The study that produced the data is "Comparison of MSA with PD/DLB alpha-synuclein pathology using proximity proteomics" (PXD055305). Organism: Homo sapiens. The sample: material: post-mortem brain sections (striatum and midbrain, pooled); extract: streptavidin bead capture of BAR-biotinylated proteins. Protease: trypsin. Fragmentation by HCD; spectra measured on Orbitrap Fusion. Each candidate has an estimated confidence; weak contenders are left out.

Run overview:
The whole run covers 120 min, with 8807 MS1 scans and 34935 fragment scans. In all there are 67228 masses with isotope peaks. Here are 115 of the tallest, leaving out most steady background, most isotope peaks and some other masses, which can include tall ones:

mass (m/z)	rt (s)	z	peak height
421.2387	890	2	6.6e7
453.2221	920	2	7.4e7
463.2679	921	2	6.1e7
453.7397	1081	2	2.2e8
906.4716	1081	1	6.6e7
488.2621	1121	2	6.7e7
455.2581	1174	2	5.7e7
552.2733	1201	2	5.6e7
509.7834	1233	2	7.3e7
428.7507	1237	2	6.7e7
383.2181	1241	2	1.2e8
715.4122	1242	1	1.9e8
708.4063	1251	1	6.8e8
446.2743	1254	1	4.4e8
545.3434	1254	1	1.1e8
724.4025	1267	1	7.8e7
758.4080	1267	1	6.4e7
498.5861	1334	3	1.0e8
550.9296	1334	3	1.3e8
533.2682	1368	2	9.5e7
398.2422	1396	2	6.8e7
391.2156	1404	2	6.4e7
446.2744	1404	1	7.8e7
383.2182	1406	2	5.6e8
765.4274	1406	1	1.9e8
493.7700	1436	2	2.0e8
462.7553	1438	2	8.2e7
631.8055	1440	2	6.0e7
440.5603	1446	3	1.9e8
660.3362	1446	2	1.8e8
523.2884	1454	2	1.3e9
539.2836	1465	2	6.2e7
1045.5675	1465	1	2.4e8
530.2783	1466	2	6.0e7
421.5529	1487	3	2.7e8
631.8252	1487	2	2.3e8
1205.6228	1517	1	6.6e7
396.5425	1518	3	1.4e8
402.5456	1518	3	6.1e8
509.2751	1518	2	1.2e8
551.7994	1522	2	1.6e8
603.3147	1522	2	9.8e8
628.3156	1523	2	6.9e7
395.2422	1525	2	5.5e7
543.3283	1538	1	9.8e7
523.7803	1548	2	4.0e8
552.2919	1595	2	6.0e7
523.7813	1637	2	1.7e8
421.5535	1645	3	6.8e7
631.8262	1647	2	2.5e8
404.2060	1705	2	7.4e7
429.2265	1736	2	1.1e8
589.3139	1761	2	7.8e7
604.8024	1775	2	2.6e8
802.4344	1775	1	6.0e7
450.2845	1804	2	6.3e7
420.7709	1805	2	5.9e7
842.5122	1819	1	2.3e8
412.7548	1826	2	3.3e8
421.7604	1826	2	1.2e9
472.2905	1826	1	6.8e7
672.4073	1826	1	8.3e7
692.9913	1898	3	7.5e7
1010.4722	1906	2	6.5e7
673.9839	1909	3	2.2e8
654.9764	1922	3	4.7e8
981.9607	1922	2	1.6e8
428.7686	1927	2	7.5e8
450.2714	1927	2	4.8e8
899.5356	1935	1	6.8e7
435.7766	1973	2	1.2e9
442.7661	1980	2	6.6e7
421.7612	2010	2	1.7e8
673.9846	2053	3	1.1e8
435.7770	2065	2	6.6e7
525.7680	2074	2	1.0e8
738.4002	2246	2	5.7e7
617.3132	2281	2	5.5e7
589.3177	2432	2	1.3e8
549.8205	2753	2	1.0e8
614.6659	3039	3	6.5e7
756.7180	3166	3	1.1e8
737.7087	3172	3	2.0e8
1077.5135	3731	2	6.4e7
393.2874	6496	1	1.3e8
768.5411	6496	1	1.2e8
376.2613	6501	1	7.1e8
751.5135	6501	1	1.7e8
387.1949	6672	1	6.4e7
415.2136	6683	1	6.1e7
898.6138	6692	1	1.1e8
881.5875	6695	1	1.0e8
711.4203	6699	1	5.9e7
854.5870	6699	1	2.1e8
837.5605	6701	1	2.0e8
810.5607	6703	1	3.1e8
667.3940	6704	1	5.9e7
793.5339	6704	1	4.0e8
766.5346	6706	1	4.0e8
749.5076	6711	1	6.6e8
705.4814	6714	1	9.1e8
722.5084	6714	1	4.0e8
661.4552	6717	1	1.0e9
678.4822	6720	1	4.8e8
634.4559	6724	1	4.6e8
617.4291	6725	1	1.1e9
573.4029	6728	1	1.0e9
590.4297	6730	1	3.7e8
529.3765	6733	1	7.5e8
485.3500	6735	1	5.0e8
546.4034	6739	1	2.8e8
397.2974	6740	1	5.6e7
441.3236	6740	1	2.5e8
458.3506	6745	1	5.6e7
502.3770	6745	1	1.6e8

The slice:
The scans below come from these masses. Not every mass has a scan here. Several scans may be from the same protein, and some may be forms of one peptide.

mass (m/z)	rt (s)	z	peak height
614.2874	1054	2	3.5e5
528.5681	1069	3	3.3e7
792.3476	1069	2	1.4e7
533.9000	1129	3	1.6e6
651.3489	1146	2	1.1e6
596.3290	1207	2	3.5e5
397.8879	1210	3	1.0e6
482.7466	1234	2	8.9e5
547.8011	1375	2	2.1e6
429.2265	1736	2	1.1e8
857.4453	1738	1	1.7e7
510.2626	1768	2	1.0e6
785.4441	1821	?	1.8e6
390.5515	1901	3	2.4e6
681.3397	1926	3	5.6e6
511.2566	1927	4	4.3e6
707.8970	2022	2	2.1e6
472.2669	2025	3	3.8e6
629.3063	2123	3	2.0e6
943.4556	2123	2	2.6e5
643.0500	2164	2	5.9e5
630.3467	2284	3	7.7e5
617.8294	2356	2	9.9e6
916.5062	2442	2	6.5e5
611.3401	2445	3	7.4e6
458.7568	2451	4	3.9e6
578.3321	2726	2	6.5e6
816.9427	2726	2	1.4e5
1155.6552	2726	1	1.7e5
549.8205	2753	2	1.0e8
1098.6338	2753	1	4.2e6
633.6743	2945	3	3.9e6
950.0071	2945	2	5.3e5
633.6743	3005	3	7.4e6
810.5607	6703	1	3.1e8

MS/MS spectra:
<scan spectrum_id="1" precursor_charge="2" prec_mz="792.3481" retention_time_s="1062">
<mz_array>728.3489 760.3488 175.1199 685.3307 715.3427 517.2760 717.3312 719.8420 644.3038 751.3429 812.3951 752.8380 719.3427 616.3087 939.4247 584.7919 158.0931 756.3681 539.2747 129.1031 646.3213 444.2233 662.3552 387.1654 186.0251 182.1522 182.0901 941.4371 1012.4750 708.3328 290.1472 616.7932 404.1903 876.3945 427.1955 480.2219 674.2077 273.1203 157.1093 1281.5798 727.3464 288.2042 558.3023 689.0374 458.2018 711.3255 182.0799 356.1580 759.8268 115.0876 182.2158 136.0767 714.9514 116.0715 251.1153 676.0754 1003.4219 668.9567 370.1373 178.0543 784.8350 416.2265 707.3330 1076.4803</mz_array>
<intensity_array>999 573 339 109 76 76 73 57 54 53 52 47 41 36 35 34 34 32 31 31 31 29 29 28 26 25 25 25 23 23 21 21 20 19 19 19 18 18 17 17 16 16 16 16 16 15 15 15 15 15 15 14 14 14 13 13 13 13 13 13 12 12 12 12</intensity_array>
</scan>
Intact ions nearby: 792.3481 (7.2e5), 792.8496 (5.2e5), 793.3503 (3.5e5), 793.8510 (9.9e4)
Labelled peaks: y(1)-H2O (157.1093), y(1)-NH3 (158.0931), y(1) (175.1199), y(2)-NH3 (273.1203), y(2) (290.1472), y(3)-NH3 (387.1654), y(3) (404.1903), a(4) (416.2265), b(4)-NH3 (427.1955), b(4) (444.2233), y(4) (517.2760), a(6) (616.3087), b(6) (644.3038), y(5) (646.3213), b(7)-CH4SO (727.3464), p-CH4SO++ (760.3488), y(7)-CH4SO (876.3945), b(9)-CH4SO (1003.4219), y(9)-CH4SO (1076.4803)
Putative IDs:
1. ASERAEM[Oxidation]M[Oxidation]ELNDR: 99%

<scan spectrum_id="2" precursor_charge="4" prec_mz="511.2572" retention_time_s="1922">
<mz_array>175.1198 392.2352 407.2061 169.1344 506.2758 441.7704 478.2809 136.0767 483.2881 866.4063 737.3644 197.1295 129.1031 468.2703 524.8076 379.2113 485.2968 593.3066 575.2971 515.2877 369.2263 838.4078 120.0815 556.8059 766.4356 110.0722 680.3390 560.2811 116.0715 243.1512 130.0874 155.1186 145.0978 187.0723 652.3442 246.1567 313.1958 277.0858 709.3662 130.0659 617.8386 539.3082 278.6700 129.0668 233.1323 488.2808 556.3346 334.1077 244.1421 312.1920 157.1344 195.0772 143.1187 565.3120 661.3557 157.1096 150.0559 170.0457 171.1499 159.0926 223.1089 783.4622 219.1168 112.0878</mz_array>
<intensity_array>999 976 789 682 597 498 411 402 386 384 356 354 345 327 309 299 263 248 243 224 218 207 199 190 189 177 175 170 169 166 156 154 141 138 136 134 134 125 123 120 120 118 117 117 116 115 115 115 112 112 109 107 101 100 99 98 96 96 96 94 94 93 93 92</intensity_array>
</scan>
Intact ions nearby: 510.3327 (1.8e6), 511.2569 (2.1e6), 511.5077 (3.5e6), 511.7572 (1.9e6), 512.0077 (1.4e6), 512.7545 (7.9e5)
Labelled peaks: imm(R-NH3) (112.0878), y(3)+++ (130.0874), imm(Y) (136.0767), y(1)-H2O (157.1096), y(1) (175.1198), internal GE (187.0723), y(4)++ (243.1512), b(2) (244.1421), internal EM[Oxidation] (277.0858), y(5)++ (278.6700), internal GEM[Oxidation] (334.1077), a(3) (379.2113), y(8)++ (392.2352), b(3) (407.2061), y(9)++ (441.7704), y(4)-NH3 (468.2703), a(4) (478.2809), y(10)-CH4SO++ (483.2881), y(4) (485.2968), b(4) (506.2758), y(10)++ (515.2877), y(5)-NH3 (539.3082), y(5) (556.3346), a(5) (565.3120), b(5)-H2O (575.2971), b(5) (593.3066), a(6) (652.3442), b(6) (680.3390), a(7) (709.3662), b(7) (737.3644), y(8)-NH3 (766.4356), y(8) (783.4622), a(8) (838.4078), b(8) (866.4063)
Putative IDs:
1. RSYVSSGEM[Oxidation]M[Oxidation]VGGLAPGRR: 99%

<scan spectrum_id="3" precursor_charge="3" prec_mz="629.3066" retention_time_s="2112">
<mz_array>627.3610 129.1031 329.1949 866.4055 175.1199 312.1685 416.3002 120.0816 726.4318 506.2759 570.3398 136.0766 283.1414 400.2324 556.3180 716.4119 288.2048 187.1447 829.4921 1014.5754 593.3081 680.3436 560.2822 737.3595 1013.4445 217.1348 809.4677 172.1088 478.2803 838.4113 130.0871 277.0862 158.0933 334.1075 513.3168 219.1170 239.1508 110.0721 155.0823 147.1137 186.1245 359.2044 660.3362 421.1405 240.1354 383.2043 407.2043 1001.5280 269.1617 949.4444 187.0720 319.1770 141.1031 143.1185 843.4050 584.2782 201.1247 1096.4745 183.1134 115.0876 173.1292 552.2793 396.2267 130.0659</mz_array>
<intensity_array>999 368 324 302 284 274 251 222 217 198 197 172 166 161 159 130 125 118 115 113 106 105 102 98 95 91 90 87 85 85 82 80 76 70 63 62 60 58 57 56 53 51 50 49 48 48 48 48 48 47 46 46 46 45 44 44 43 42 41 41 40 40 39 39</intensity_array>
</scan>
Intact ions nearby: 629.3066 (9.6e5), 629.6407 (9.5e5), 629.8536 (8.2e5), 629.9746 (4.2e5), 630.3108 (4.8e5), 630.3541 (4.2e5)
Relative to scan 2, the neutral mass is about 156.10 Da lighter. The peaks in common include that scan's b(3), b(4), b(5), b(6), b(7), b(8) and y(1). Moved by the same mass: scan 2's y(4) to 329.1949 (y(3) here), y(5) to 400.2324 (y(4) here), y(8) to 627.3610 (y(7) here).
Labelled peaks: imm(Y) (136.0766), internal PG (155.0823), y(1)-NH3 (158.0933), y(1) (175.1199), internal GE (187.0720), internal EM[Oxidation] (277.0862), y(3)-NH3 (312.1685), y(3) (329.1949), internal GEM[Oxidation] (334.1075), y(4)-NH3 (383.2043), y(4) (400.2324), b(3) (407.2043), internal SGEM[Oxidation] (421.1405), a(4) (478.2803), b(4) (506.2759), y(5) (513.3168), y(6) (570.3398), b(5) (593.3081), y(7) (627.3610), b(6) (680.3436), y(8) (726.4318), b(7) (737.3595), y(9)-CH4SO (809.4677), a(8) (838.4113), b(8) (866.4055), b(9)-CH4SO (949.4444), b(9) (1013.4445), b(10)-CH4SO (1096.4745)
Putative IDs:
1. RSYVSSGEM[Oxidation]M[Oxidation]VGGLAPGR: 99%
Apparently also in the isolation window: FPGQLNADLRK, charge 2, m/z 629.85; its peaks: y(1) (147.1137), y(3) (416.3002), y(6) (716.4119), y(7) (829.4921), b(8) (843.4050), y(9) (1014.5754)

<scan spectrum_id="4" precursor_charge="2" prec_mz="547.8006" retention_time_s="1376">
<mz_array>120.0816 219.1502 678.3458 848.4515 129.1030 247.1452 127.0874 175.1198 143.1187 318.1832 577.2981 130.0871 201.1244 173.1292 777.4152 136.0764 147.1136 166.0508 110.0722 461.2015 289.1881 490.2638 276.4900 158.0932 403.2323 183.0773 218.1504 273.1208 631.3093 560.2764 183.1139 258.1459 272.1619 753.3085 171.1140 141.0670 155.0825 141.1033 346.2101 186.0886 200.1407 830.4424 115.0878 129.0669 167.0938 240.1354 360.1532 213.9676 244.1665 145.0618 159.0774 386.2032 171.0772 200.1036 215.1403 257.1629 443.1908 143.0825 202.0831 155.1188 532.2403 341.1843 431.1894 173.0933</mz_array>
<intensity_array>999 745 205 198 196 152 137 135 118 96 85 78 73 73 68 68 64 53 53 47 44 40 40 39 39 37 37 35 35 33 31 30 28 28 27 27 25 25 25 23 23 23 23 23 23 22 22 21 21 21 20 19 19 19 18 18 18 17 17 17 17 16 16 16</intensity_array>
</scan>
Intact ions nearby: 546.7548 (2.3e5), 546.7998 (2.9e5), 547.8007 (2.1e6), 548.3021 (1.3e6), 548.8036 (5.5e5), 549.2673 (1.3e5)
Labelled peaks: internal AA-CO (115.0878), imm(F) (120.0816), y(1)-H2O (129.1030), y(1)-NH3 (130.0871), internal AA (143.0825), internal VA-CO (143.1187), y(1) (147.1136), internal NA-CO (158.0932), internal VA (171.1140), internal NA (186.0886), y(2)-H2O (200.1407), y(2)-NH3 (201.1244), internal SN (202.0831), y(2) (218.1504), a(2) (219.1502), b(2) (247.1452), y(3)-NH3 (272.1619), internal SNA (273.1208), y(3) (289.1881), b(3) (318.1832), internal SSNA (360.1532), y(4)-NH3 (386.2032), y(4) (403.2323), y(5) (490.2638), y(6)-NH3 (560.2764), y(6) (577.2981), y(7) (678.3458), y(8) (777.4152), y(9)-H2O (830.4424), y(9) (848.4515)
Putative IDs:
1. FVAVTSSNAAK: 99%

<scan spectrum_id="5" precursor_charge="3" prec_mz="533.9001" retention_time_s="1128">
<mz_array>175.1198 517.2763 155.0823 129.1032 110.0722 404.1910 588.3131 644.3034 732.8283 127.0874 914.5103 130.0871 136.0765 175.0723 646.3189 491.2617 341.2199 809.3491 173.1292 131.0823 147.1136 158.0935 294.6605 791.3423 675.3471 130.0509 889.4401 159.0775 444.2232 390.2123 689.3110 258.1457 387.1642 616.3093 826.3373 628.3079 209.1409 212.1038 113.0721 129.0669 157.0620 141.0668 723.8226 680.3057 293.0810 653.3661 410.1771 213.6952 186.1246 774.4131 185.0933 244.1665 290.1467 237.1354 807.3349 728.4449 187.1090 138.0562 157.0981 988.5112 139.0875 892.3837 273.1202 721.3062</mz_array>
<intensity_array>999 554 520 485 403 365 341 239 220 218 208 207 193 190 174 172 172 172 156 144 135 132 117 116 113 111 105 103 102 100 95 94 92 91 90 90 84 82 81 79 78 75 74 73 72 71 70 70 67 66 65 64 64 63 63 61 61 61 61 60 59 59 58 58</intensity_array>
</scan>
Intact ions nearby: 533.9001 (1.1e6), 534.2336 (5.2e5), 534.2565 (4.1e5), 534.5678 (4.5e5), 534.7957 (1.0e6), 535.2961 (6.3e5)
Relative to scan 1, the neutral mass is about 16.00 Da heavier. Recurring here: that scan's b(4), b(6), y(1), y(2), y(3), y(4) and y(5).
Labelled peaks: a(2) (131.0823), b(2)-H2O (141.0668), y(1)-NH3 (158.0935), b(2) (159.0775), y(1) (175.1198), y(2)-NH3 (273.1202), y(2) (290.1467), y(3)-NH3 (387.1642), y(3) (404.1910), b(4) (444.2232), y(4) (517.2763), a(6) (616.3093), y(5)-H2O (628.3079), b(6) (644.3034), y(5) (646.3189), y(11)-CH4SO++ (689.3110), y(11)++ (721.3062), b(7) (791.3423), y(6) (809.3491), y(7)-CH4SO (892.3837)
Putative IDs:
1. ASERAEM[Oxidation]M[Dioxidation]ELNDR: 90%

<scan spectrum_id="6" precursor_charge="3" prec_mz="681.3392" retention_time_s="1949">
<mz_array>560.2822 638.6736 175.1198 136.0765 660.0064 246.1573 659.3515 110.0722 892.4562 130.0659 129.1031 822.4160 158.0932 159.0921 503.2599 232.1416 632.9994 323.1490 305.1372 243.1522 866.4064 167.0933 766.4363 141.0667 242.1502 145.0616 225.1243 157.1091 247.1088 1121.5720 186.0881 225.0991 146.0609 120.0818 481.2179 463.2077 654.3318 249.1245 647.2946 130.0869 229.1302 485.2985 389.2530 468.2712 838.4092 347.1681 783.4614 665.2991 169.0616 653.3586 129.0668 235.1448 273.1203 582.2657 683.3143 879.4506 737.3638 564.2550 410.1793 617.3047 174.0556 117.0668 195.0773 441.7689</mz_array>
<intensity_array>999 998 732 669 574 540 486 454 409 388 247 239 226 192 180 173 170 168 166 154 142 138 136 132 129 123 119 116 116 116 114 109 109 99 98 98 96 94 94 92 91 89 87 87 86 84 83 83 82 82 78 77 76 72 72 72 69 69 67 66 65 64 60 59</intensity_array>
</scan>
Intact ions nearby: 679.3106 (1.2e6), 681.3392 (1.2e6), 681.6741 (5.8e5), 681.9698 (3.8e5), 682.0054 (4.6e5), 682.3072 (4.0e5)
Same neutral mass as scan 2, at another charge and at about the same time. Recurring here: scan 2's b(7), b(8), y(1), y(4), y(4)++, y(8) and y(9)++.
Labelled peaks: imm(Y) (136.0765), y(1)-H2O (157.1091), y(1)-NH3 (158.0932), y(1) (175.1198), y(4)++ (243.1522), y(9)++ (441.7689), y(4)-NH3 (468.2712), y(4) (485.2985), p-CH4SO+++ (660.0064), b(7) (737.3638), y(8)-NH3 (766.4363), y(8) (783.4614), a(8) (838.4092), b(8) (866.4064)
Putative IDs:
1. RSYVSSGEM[Oxidation]M[Oxidation]VGGLAPGRR: 90%

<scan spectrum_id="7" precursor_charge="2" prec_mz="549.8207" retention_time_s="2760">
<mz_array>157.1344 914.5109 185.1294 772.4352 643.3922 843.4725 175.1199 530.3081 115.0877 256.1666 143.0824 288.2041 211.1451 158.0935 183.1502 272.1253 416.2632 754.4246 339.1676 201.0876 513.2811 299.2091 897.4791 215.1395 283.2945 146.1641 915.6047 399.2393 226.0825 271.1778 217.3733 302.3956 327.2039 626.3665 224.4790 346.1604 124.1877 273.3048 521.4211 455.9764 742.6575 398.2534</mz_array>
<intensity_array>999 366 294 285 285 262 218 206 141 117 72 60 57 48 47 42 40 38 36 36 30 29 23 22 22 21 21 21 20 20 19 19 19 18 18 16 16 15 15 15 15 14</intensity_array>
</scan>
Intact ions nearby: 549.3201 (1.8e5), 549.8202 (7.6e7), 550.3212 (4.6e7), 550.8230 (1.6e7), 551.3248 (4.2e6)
Labelled peaks: internal AA-CO (115.0877), internal AA (143.0824), a(2) (157.1344), y(1)-NH3 (158.0935), y(1) (175.1199), b(2) (185.1294), internal AE (201.0876), b(3) (256.1666), y(2)-NH3 (271.1778), internal AAE (272.1253), y(2) (288.2041), a(4) (299.2091), b(4) (327.2039), y(3)-H2O (398.2534), y(3)-NH3 (399.2393), y(3) (416.2632), y(4)-NH3 (513.2811), y(4) (530.3081), y(5)-NH3 (626.3665), y(5) (643.3922), y(6)-H2O (754.4246), y(6) (772.4352), y(7) (843.4725), y(8)-NH3 (897.4791), y(8) (914.5109)
Putative IDs:
1. ALAAELNQLR: 99%

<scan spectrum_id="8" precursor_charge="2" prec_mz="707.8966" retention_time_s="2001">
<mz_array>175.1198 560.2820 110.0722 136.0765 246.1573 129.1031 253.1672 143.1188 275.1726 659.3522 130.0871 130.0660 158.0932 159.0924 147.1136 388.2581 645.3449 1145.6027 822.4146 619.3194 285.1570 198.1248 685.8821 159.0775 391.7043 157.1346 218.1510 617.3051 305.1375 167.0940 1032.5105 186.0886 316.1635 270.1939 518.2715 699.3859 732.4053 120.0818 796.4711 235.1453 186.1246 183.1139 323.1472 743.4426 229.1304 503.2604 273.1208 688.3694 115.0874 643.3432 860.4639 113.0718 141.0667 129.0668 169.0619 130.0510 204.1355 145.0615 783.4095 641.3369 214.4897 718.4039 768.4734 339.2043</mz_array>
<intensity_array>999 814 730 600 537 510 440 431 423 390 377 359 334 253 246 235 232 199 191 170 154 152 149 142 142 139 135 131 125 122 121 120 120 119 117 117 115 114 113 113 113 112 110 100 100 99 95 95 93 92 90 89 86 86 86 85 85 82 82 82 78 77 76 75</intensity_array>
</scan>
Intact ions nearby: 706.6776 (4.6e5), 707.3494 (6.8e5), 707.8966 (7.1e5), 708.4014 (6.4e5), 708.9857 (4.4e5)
Labelled peaks: y(1)-NH3 (158.0932), y(1) (175.1198), y(2)-NH3 (229.1304), y(2) (246.1573), b(2)-NH3 (253.1672), b(2) (270.1939), internal ANS (273.1208), y(3)-NH3 (316.1635), y(5) (518.2715), y(6) (619.3194), p-NH3++ (699.3859), y(7) (732.4053), a(6) (768.4734), b(6) (796.4711), y(8) (860.4639), y(9) (1032.5105), y(10) (1145.6027)
Putative IDs:
1. LRLD[Carbamidomethyl]QLTANSAR: 90%

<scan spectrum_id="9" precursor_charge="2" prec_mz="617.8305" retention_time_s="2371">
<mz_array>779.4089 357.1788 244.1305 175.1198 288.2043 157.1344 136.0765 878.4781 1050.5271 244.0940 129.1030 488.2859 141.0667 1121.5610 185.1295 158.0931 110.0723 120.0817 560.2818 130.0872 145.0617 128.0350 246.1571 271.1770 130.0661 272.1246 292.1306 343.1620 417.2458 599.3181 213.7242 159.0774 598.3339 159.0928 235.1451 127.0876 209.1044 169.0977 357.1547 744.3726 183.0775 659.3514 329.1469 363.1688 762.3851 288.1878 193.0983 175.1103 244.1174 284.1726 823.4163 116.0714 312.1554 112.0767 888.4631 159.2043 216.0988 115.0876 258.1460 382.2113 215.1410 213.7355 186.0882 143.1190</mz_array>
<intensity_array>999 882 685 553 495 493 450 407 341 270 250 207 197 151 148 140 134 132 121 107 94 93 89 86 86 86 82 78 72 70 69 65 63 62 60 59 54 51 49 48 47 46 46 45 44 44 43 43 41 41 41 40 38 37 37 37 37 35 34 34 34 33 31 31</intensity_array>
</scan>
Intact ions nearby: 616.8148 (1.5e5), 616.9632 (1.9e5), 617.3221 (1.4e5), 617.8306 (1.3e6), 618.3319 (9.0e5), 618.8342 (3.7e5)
Labelled peaks: imm(Y) (136.0765), a(2) (157.1344), y(1)-NH3 (158.0931), y(1) (175.1198), b(2) (185.1295), internal AD[Carbamidomethyl]-CO (216.0988), internal AD[Carbamidomethyl] (244.0940), internal D[Carbamidomethyl]V-CO (244.1305), y(2)-NH3 (271.1770), internal D[Carbamidomethyl]V (272.1246), y(2) (288.2043), internal YQ (292.1306), internal QAE (329.1469), internal AD[Carbamidomethyl]V (343.1620), b(3) (357.1788), internal YQA (363.1688), y(3) (417.2458), y(4) (488.2859), y(5)-H2O (598.3339), y(5)-NH3 (599.3181), y(6)-NH3 (762.3851), y(6) (779.4089), y(7) (878.4781), y(8) (1050.5271), y(9) (1121.5610)
Putative IDs:
1. LAD[Carbamidomethyl]VYQAELR: 90%

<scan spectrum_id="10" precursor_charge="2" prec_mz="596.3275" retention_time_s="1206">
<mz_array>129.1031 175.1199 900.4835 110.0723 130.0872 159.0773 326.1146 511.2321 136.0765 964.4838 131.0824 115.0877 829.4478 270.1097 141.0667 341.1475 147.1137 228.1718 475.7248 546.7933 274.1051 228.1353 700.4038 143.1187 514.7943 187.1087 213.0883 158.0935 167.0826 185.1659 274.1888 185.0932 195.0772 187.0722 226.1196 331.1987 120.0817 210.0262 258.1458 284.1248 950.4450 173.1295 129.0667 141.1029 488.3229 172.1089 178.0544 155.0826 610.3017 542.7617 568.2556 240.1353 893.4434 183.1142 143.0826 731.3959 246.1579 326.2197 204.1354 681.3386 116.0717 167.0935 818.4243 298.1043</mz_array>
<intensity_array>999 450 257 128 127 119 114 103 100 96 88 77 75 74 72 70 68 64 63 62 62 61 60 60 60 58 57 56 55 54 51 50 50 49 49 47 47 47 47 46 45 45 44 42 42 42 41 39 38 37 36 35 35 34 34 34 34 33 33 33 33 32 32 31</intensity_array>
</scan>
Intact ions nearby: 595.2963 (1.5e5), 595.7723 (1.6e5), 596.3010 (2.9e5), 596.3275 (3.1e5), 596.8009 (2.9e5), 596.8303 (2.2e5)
Labelled peaks: y(1)-NH3 (158.0935), y(1) (175.1199), b(2) (228.1718), y(2) (274.1888), y(4) (488.3229), y(9)-CH4SO++ (514.7943), y(9)++ (546.7933), y(6)-CH4SO (700.4038), y(7)-CH4SO (829.4478), y(7) (893.4434), y(8)-CH4SO (900.4835), y(8) (964.4838)
Putative IDs:
1. VKAEM[Oxidation]ETLVR: 99%

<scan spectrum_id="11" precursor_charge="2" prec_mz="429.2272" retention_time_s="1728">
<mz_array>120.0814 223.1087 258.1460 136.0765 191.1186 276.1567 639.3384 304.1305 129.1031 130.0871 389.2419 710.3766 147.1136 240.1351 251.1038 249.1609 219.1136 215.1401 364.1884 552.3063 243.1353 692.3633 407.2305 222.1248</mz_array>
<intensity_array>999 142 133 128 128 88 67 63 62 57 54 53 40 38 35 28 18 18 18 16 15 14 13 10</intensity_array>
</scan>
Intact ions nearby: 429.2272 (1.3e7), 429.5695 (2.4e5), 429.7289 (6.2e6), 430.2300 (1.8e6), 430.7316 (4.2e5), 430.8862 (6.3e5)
Labelled peaks: imm(F) (120.0814), y(1)-H2O (129.1031), y(1)-NH3 (130.0871), imm(Y) (136.0765), y(1) (147.1136), a(2) (191.1186), internal IE-CO (215.1401), b(2) (219.1136), internal SY-CO (223.1087), internal IE (243.1353), internal SY (251.1038), y(2)-H2O (258.1460), y(2) (276.1567), internal SYI (364.1884), y(3) (389.2419), y(4) (552.3063), y(5) (639.3384), y(6)-H2O (692.3633), y(6) (710.3766)
Putative IDs:
1. FASYIEK: 99%

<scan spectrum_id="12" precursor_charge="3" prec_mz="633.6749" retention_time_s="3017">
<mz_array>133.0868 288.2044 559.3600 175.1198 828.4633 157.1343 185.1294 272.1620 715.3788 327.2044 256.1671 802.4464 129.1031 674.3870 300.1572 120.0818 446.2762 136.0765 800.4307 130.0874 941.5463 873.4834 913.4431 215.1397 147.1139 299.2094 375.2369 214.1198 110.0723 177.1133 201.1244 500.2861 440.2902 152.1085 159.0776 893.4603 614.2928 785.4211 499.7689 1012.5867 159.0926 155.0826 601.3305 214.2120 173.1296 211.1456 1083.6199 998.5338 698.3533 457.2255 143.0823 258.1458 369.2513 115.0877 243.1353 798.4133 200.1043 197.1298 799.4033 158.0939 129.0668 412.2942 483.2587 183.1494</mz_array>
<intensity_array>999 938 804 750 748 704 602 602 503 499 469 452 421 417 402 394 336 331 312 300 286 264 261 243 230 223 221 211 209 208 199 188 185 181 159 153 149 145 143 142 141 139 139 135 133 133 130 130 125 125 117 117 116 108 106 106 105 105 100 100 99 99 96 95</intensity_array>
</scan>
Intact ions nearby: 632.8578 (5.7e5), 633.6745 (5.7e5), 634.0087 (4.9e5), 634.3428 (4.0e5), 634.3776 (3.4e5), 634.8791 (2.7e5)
Labelled peaks: y(1)-NH3 (158.0939), y(1) (175.1198), a(2) (272.1620), b(2) (300.1572), y(3) (375.2369), y(4) (446.2762), b(7)++ (457.2255), y(5) (559.3600), y(6) (674.3870), y(7)-NH3 (785.4211), b(6) (799.4033), y(14)++ (800.4307), y(7) (802.4464), y(8) (873.4834), y(15)++ (893.4603), b(7) (913.4431)
Putative IDs:
1. LE[Carbamidomethyl]VERDNLAQDLATVR: 75%
2. [Carbamidomethyl]-LEVERDNLAQDLATVR: 10%
The fragments leave the site open.

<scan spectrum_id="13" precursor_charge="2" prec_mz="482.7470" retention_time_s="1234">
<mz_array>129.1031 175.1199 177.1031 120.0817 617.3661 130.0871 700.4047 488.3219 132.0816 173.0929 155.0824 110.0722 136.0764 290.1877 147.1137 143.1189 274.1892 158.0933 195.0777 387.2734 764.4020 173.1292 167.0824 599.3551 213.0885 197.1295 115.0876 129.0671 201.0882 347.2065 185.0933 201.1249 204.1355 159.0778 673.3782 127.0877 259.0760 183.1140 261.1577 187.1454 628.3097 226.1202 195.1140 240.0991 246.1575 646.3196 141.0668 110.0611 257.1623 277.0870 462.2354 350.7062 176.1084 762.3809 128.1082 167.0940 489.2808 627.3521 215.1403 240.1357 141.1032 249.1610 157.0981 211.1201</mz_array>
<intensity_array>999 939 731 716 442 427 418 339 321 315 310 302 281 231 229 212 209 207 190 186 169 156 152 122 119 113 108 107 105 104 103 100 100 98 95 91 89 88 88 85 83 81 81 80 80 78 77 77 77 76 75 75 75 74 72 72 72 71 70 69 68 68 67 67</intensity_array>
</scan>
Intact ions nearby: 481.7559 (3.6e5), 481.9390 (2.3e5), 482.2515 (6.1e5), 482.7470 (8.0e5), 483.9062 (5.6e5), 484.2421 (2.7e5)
Against scan 10, this peptide measures about 227.16 Da lighter. The peaks in common include scan 10's y(1), y(2) and y(4).
Labelled peaks: y(1)-NH3 (158.0933), a(2) (173.0929), y(1) (175.1199), b(2) (201.0882), y(2)-NH3 (257.1623), y(2) (274.1892), y(3) (387.2734), y(4) (488.3219), y(5)-H2O (599.3551), y(5) (617.3661), y(6)-CH4SO (700.4047), y(6) (764.4020)
Putative IDs:
1. AEM[Oxidation]ETLVR: 99%

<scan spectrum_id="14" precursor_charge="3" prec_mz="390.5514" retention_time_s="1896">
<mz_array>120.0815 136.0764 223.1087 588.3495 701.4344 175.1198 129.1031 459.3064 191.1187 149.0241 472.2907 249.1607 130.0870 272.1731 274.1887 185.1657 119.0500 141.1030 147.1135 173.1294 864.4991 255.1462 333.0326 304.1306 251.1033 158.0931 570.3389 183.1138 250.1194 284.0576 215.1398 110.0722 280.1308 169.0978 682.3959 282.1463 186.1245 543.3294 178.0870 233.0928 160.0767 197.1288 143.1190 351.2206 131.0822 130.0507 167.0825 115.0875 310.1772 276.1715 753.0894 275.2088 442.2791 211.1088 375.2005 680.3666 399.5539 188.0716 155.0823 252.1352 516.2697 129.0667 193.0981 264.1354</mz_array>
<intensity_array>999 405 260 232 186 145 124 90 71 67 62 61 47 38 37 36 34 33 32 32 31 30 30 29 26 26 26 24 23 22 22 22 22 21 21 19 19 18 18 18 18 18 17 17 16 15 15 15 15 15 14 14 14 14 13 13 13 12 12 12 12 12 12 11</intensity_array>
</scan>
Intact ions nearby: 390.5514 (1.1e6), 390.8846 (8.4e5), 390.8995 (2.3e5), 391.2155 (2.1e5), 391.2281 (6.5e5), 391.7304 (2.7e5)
Compared with scan 11, this peptide measures about 312.19 Da heavier. Moved by the same mass: scan 11's y(1) to 459.3064 (y(3) here), y(2) to 588.3495 (y(4) here), y(3) to 701.4344 (y(5) here), y(4) to 864.4991 (y(6) here).
Labelled peaks: imm(F) (120.0815), imm(Y) (136.0764), y(1)-NH3 (158.0931), y(1) (175.1198), a(2) (191.1187), internal SY-CO (223.1087), internal SY-H2O (233.0928), internal SY (251.1033), y(2) (274.1887), y(5)++ (351.2206), y(3)-NH3 (442.2791), y(3) (459.3064), y(4)-H2O (570.3389), y(4) (588.3495), y(5) (701.4344), y(6) (864.4991)
Putative IDs:
1. FASYIEK[Carbamidomethyl]VR: 75%

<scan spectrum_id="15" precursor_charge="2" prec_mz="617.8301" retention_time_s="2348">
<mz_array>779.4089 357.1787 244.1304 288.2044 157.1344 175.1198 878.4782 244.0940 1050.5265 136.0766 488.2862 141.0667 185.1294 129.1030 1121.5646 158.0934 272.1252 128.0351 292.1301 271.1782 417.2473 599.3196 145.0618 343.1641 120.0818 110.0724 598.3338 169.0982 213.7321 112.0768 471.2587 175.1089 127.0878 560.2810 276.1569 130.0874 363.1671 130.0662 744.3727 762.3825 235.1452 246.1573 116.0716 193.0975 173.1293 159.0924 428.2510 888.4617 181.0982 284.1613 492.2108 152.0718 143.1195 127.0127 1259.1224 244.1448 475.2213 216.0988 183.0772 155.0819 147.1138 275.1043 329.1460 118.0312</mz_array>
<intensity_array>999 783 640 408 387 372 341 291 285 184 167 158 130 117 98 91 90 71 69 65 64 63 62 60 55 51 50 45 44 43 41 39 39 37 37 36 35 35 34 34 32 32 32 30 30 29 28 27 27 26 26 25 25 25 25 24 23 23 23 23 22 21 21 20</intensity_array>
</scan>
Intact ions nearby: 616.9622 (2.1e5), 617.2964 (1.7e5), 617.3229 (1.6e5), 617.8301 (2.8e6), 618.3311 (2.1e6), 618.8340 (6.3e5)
Same precursor as scan 9 and at about the same time. Recurring here: scan 9's y(1), y(2), y(3), y(4), y(6), y(7), y(8) and y(9).
Labelled peaks: imm(Y) (136.0766), a(2) (157.1344), y(1)-NH3 (158.0934), y(1) (175.1198), b(2) (185.1294), internal AD[Carbamidomethyl]-CO (216.0988), internal AD[Carbamidomethyl] (244.0940), internal D[Carbamidomethyl]V-CO (244.1304), y(2)-NH3 (271.1782), internal D[Carbamidomethyl]V (272.1252), y(2) (288.2044), internal YQ (292.1301), internal QAE (329.1460), internal AD[Carbamidomethyl]V (343.1641), b(3) (357.1787), internal YQA (363.1671), y(3) (417.2473), y(4)-NH3 (471.2587), y(4) (488.2862), internal YQAE (492.2108), y(5)-H2O (598.3338), y(5)-NH3 (599.3196), y(6)-NH3 (762.3825), y(6) (779.4089), y(7) (878.4782), y(8) (1050.5265), y(9) (1121.5646)
Putative IDs:
1. LAD[Carbamidomethyl]VYQAELR: 90%

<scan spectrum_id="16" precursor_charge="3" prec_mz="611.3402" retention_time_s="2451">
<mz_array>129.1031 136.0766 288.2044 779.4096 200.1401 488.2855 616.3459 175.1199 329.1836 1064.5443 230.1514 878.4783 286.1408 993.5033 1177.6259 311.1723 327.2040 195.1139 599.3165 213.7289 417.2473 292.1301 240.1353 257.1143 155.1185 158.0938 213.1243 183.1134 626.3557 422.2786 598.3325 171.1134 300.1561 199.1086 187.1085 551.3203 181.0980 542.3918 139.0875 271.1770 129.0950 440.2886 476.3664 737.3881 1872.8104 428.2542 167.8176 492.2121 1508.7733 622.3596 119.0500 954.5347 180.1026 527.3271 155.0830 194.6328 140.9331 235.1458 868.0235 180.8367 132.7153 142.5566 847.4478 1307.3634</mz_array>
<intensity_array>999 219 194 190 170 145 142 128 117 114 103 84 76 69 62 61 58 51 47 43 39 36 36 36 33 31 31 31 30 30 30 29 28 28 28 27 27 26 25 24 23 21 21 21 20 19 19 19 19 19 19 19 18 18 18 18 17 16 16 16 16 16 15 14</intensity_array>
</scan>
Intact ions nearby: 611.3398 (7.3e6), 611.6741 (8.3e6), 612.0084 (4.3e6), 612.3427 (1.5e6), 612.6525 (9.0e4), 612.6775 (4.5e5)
Against scan 9, the neutral mass is about 597.35 Da heavier. The peaks in common include scan 9's y(1), y(2), y(3), y(4), y(6) and y(7). Moved by the same mass: that scan's b(3) to 954.5347 (b(9) here).
Labelled peaks: imm(Y) (136.0766), y(1)-NH3 (158.0938), internal PT-CO (171.1134), y(1) (175.1199), internal PT-H2O (181.0980), b(2)-NH3 (183.1134), internal PT (199.1086), b(2) (200.1401), internal TK (230.1514), y(2)-NH3 (271.1770), internal ADV (286.1408), y(2) (288.2044), internal YQ (292.1301), internal LAD (300.1561), b(3)-H2O (311.1723), internal PTK (327.2040), b(3) (329.1836), y(3) (417.2473), internal KLAD (428.2542), internal PTKL (440.2886), y(4) (488.2855), internal YQAE (492.2121), y(5)-H2O (598.3325), y(5)-NH3 (599.3165), y(5) (616.3459), internal PTKLAD (626.3557), y(6) (779.4096), y(7) (878.4783), b(9) (954.5347), y(8) (993.5033), y(9) (1064.5443), y(10) (1177.6259)
Putative IDs:
1. AKEPTKLADVYQAELR: 99%

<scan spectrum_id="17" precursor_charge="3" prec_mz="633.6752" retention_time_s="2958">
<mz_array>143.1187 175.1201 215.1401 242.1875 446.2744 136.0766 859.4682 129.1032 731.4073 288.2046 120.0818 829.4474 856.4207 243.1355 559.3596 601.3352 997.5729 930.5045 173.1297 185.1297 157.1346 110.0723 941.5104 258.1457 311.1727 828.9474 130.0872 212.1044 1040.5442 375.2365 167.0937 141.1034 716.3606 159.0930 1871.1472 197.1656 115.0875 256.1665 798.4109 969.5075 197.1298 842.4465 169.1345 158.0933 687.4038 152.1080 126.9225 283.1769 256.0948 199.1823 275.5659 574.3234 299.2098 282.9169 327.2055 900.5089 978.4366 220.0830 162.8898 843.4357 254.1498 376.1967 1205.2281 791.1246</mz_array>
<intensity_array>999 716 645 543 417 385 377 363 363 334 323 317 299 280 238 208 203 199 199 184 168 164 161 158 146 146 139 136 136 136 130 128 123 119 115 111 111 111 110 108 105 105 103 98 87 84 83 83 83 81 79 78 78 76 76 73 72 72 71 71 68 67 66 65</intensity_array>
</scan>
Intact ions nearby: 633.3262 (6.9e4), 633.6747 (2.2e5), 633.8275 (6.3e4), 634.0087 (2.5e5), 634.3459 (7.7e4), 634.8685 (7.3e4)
Labelled peaks: y(1)-NH3 (158.0933), y(1) (175.1201), a(2) (215.1401), b(2) (243.1355), y(3) (375.2365), y(4) (446.2744), y(5) (559.3596), y(6) (731.4073), y(14)++ (828.9474), y(7)-NH3 (842.4465), b(7) (856.4207), y(7) (859.4682), y(8) (930.5045), a(8) (941.5104), b(8) (969.5075), b(9) (1040.5442)
Putative IDs:
1. LEVERDNLAQD[Carbamidomethyl]LATVR: 90%

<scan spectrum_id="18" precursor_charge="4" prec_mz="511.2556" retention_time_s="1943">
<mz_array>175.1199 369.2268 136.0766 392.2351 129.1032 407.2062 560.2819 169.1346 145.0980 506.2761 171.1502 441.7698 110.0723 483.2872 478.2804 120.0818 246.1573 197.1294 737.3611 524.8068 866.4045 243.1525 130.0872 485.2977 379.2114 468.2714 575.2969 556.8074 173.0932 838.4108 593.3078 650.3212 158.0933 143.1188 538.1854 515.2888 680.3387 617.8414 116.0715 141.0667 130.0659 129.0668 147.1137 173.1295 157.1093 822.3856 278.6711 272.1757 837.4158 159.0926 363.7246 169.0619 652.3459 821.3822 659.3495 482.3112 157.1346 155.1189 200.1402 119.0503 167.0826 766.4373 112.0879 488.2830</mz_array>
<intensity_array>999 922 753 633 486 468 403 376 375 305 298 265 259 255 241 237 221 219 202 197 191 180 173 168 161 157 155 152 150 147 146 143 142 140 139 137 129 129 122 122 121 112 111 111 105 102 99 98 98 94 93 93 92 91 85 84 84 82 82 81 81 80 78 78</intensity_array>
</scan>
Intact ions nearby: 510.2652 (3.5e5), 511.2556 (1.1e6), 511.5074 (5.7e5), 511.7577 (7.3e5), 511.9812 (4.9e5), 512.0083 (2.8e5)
Same neutral mass as scan 6, in a different charge state and at about the same time. Shared peaks include that scan's b(7), b(8), y(1), y(4), y(4)++ and y(9)++.
Labelled peaks: imm(R-NH3) (112.0879), y(3)+++ (130.0872), imm(Y) (136.0766), y(1)-H2O (157.1093), y(1)-NH3 (158.0933), y(1) (175.1199), y(4)++ (243.1525), y(5)++ (278.6711), y(7)++ (363.7246), a(3) (379.2114), y(8)++ (392.2351), b(3) (407.2062), y(9)++ (441.7698), y(4)-NH3 (468.2714), a(4) (478.2804), y(10)-CH4SO++ (483.2872), y(4) (485.2977), b(4) (506.2761), y(10)++ (515.2888), b(5)-H2O (575.2969), b(5) (593.3078), a(6) (652.3459), b(6) (680.3387), b(7) (737.3611), y(8)-NH3 (766.4373), a(8) (838.4108), b(8) (866.4045)
Putative IDs:
1. RSYVSSGEM[Oxidation]M[Oxidation]VGGLAPGRR: 99%

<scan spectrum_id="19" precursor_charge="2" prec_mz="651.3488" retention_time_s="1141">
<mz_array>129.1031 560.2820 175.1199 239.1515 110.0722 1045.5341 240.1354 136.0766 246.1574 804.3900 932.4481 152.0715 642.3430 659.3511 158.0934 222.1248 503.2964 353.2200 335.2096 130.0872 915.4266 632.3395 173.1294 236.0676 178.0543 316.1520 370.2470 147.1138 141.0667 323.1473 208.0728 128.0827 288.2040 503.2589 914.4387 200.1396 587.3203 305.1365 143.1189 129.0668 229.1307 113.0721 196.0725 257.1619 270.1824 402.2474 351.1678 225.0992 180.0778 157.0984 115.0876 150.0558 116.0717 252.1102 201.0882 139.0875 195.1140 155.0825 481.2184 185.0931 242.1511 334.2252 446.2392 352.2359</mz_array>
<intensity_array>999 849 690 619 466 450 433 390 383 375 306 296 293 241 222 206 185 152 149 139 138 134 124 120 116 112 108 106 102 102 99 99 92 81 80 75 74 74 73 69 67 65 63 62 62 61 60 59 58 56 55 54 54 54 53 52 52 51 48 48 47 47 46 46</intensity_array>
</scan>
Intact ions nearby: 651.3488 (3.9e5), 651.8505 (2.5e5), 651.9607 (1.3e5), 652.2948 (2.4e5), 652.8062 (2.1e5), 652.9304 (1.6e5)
Labelled peaks: y(1)-NH3 (158.0934), y(1) (175.1199), b(2)-H2O (239.1515), b(2)-NH3 (240.1354), internal LQ (242.1511), b(2) (257.1619), y(2) (288.2040), b(3)-H2O (352.2359), b(3)-NH3 (353.2200), b(3) (370.2470), y(3) (402.2474), y(4) (503.2964), y(9)++ (587.3203), y(5) (632.3395), p-H2O++ (642.3430), y(6) (804.3900), y(7)-H2O (914.4387), y(7)-NH3 (915.4266), y(7) (932.4481), y(8) (1045.5341)
Putative IDs:
1. QKLQD[Carbamidomethyl]ETNLR: 75%

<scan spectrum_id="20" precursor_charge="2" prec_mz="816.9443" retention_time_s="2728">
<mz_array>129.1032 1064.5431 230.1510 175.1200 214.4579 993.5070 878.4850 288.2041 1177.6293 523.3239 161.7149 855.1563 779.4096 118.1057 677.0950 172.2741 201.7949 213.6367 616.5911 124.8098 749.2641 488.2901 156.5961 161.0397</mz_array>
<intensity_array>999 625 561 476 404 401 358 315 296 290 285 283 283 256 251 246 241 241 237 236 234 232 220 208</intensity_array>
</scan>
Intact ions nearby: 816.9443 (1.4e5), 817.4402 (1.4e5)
Relative to scan 16, the neutral mass is about 199.12 Da lighter. Recurring here: that scan's y(1), y(2), y(4), y(6), y(7), y(8), y(9) and y(10).
Labelled peaks: y(1) (175.1200), y(2) (288.2041), y(4) (488.2901), y(6) (779.4096), y(7) (878.4850), y(8) (993.5070), y(9) (1064.5431), y(10) (1177.6293)
Putative IDs:
1. EPTKLADVYQAELR: 90%

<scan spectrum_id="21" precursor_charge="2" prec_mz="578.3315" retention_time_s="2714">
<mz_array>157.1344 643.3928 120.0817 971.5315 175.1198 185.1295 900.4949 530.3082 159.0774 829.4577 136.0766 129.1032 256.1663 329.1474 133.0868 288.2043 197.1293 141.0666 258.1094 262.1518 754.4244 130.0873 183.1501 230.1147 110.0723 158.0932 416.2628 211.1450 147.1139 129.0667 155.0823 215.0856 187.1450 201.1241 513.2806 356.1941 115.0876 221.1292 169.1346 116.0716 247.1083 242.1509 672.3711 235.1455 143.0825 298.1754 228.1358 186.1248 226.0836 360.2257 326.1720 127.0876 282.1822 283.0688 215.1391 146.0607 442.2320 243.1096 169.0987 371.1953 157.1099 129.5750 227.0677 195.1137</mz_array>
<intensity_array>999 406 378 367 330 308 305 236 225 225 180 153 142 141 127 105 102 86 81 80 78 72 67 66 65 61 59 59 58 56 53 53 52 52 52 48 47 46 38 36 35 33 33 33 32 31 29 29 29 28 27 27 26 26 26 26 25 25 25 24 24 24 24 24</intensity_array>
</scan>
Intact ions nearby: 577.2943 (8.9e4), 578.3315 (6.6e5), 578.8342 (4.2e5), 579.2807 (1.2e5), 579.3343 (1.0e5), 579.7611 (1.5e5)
Compared with scan 7, the neutral mass is about 57.02 Da heavier. Recurring here: scan 7's b(2), b(3), y(1), y(2), y(3), y(4) and y(5). Moved by the same mass: scan 7's y(6) to 829.4577, y(7) to 900.4949, y(8) to 971.5315.
Labelled peaks: internal AA-CO (115.0876), internal AA (143.0825), y(1)-H2O (157.1099), a(2) (157.1344), y(1)-NH3 (158.0932), y(1) (175.1198), b(2) (185.1295), internal LN (228.1358), internal AE[Carbamidomethyl]-CO (230.1147), internal QL (242.1509), internal NQ (243.1096), b(3) (256.1663), internal AE[Carbamidomethyl] (258.1094), y(2) (288.2043), internal AAE[Carbamidomethyl] (329.1474), internal LNQ (356.1941), internal AE[Carbamidomethyl]L (371.1953), y(3) (416.2628), internal LAAE[Carbamidomethyl] (442.2320), y(4)-NH3 (513.2806), y(4) (530.3082), y(5) (643.3928), y(6) (829.4577), y(7) (900.4949), y(8) (971.5315)
Putative IDs:
1. ALAAE[Carbamidomethyl]LNQLR: 90%

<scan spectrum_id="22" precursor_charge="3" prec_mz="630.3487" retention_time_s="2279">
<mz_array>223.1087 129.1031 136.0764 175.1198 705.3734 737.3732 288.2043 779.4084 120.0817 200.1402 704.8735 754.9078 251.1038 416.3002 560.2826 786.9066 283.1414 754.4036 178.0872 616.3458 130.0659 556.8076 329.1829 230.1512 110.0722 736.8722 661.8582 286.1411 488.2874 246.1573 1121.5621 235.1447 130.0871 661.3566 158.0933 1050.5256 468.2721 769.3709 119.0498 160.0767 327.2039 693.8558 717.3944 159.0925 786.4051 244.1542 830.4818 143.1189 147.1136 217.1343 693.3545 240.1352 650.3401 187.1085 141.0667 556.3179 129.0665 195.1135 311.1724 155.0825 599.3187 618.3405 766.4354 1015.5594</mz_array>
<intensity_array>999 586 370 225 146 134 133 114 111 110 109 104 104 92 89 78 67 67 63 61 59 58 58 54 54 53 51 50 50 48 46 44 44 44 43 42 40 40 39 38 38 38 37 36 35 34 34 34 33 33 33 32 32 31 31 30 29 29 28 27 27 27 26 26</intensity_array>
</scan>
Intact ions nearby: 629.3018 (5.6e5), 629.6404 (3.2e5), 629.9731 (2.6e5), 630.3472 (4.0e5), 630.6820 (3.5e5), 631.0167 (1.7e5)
Compared with scan 16, this peptide measures about 57.03 Da heavier. Recurring here: scan 16's b(2), b(3), y(1), y(2), y(4), y(5) and y(6). Shifted by that mass: that scan's y(8) to 1050.5256, y(9) to 1121.5621.
Labelled peaks: imm(Y) (136.0764), y(1)-NH3 (158.0933), y(1) (175.1198), b(2) (200.1402), y(2) (288.2043), b(3)-H2O (311.1724), internal PTK (327.2039), b(3) (329.1829), y(4) (488.2874), y(5)-NH3 (599.3187), y(5) (616.3458), y(6) (779.4084), y(8) (1050.5256), y(9) (1121.5621)
Putative IDs:
1. AKEPTKLAD[Carbamidomethyl]VYQAELR: 75%

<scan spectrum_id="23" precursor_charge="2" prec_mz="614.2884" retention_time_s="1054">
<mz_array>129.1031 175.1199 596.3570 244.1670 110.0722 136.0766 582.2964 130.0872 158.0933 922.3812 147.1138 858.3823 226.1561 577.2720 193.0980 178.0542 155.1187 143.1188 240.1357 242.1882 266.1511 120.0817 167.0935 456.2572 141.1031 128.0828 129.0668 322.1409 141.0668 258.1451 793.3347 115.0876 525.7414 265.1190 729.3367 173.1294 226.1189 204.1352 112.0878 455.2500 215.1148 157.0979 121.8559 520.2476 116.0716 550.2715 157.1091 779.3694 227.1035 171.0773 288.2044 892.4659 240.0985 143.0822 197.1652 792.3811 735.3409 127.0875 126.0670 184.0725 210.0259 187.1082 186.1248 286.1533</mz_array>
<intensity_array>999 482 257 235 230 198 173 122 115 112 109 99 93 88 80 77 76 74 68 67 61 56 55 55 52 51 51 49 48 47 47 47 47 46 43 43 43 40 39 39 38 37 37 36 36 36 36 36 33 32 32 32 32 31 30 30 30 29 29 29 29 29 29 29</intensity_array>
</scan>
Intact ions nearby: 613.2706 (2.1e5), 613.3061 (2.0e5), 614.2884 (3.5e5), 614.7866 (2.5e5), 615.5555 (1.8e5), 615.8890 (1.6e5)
Labelled peaks: imm(R-NH3) (112.0878), y(1)-H2O (157.1091), y(1)-NH3 (158.0933), y(1) (175.1199), b(2) (242.1882), y(2) (288.2044), y(4) (550.2715), b(6) (793.3347), y(7)-CH4SO (922.3812)
Putative IDs:
1. LKEC[Carbamidomethyl]M[Oxidation]DM[Oxidation]LR: 85%

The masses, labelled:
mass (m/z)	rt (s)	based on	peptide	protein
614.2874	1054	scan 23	LKEC[Carbamidomethyl]M[Oxidation]DM[Oxidation]LR	GLS
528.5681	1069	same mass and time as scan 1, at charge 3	ASERAEM[Oxidation]M[Oxidation]ELNDR	GFAP
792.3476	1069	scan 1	ASERAEM[Oxidation]M[Oxidation]ELNDR	GFAP
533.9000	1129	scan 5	ASERAEM[Oxidation]M[Dioxidation]ELNDR	GFAP
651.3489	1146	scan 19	QKLQD[Carbamidomethyl]ETNLR (uncertain)	GFAP, if the peptide is right
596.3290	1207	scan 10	VKAEM[Oxidation]ETLVR	DPYSL5
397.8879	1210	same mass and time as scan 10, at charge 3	VKAEM[Oxidation]ETLVR	DPYSL5
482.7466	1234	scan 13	AEM[Oxidation]ETLVR	DPYSL5
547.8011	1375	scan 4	FVAVTSSNAAK	DPYSL5
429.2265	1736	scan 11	FASYIEK	GFAP
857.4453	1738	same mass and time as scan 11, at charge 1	FASYIEK	GFAP
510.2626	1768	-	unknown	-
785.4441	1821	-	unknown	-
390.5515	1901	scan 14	FASYIEK[Carbamidomethyl]VR (uncertain)	GFAP, if the peptide is right
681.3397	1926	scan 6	RSYVSSGEM[Oxidation]M[Oxidation]VGGLAPGRR	GFAP
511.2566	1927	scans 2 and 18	RSYVSSGEM[Oxidation]M[Oxidation]VGGLAPGRR	GFAP
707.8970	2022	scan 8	LRLD[Carbamidomethyl]QLTANSAR	GFAP
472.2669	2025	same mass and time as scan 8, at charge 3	LRLD[Carbamidomethyl]QLTANSAR	GFAP
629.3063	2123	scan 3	RSYVSSGEM[Oxidation]M[Oxidation]VGGLAPGR	GFAP
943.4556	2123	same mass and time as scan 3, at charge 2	RSYVSSGEM[Oxidation]M[Oxidation]VGGLAPGR	GFAP
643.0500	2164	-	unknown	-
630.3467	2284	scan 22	AKEPTKLAD[Carbamidomethyl]VYQAELR (uncertain)	GFAP, if the peptide is right
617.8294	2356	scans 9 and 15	LAD[Carbamidomethyl]VYQAELR	GFAP
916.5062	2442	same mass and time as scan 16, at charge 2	AKEPTKLADVYQAELR	GFAP
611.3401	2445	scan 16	AKEPTKLADVYQAELR	GFAP
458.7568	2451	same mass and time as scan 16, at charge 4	AKEPTKLADVYQAELR	GFAP
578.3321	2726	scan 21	ALAAE[Carbamidomethyl]LNQLR	GFAP
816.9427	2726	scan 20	EPTKLADVYQAELR	GFAP
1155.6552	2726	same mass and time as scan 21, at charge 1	ALAAE[Carbamidomethyl]LNQLR	GFAP
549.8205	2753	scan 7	ALAAELNQLR	GFAP
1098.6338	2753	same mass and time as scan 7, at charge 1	ALAAELNQLR	GFAP
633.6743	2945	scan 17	LEVERDNLAQD[Carbamidomethyl]LATVR	GFAP
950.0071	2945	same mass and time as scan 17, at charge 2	LEVERDNLAQD[Carbamidomethyl]LATVR	GFAP
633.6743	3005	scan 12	LE[Carbamidomethyl]VERDNLAQDLATVR (site uncertain)	GFAP
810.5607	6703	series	probably an ethoxylated polymer, in a series with steps of C2H4O	-

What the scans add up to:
- Scans 1, 2, 3, 5, 6, 7, 8, 9, 11, 12, 15, 16, 17, 18, 20 and 21: 10 peptides of Glial fibrillary acidic protein (GFAP, P14136). These scans cover residues 12-30, 67-86, 96-121 and 125-152 of its 432 residues. Scans 14, 19 and 22 may belong here too.
- Scans 4, 10 and 13: 3 peptides of Dihydropyrimidinase-related protein 5 (DPYSL5, Q9BPU6). These scans cover residues 141-150 and 373-383 of its 564 residues.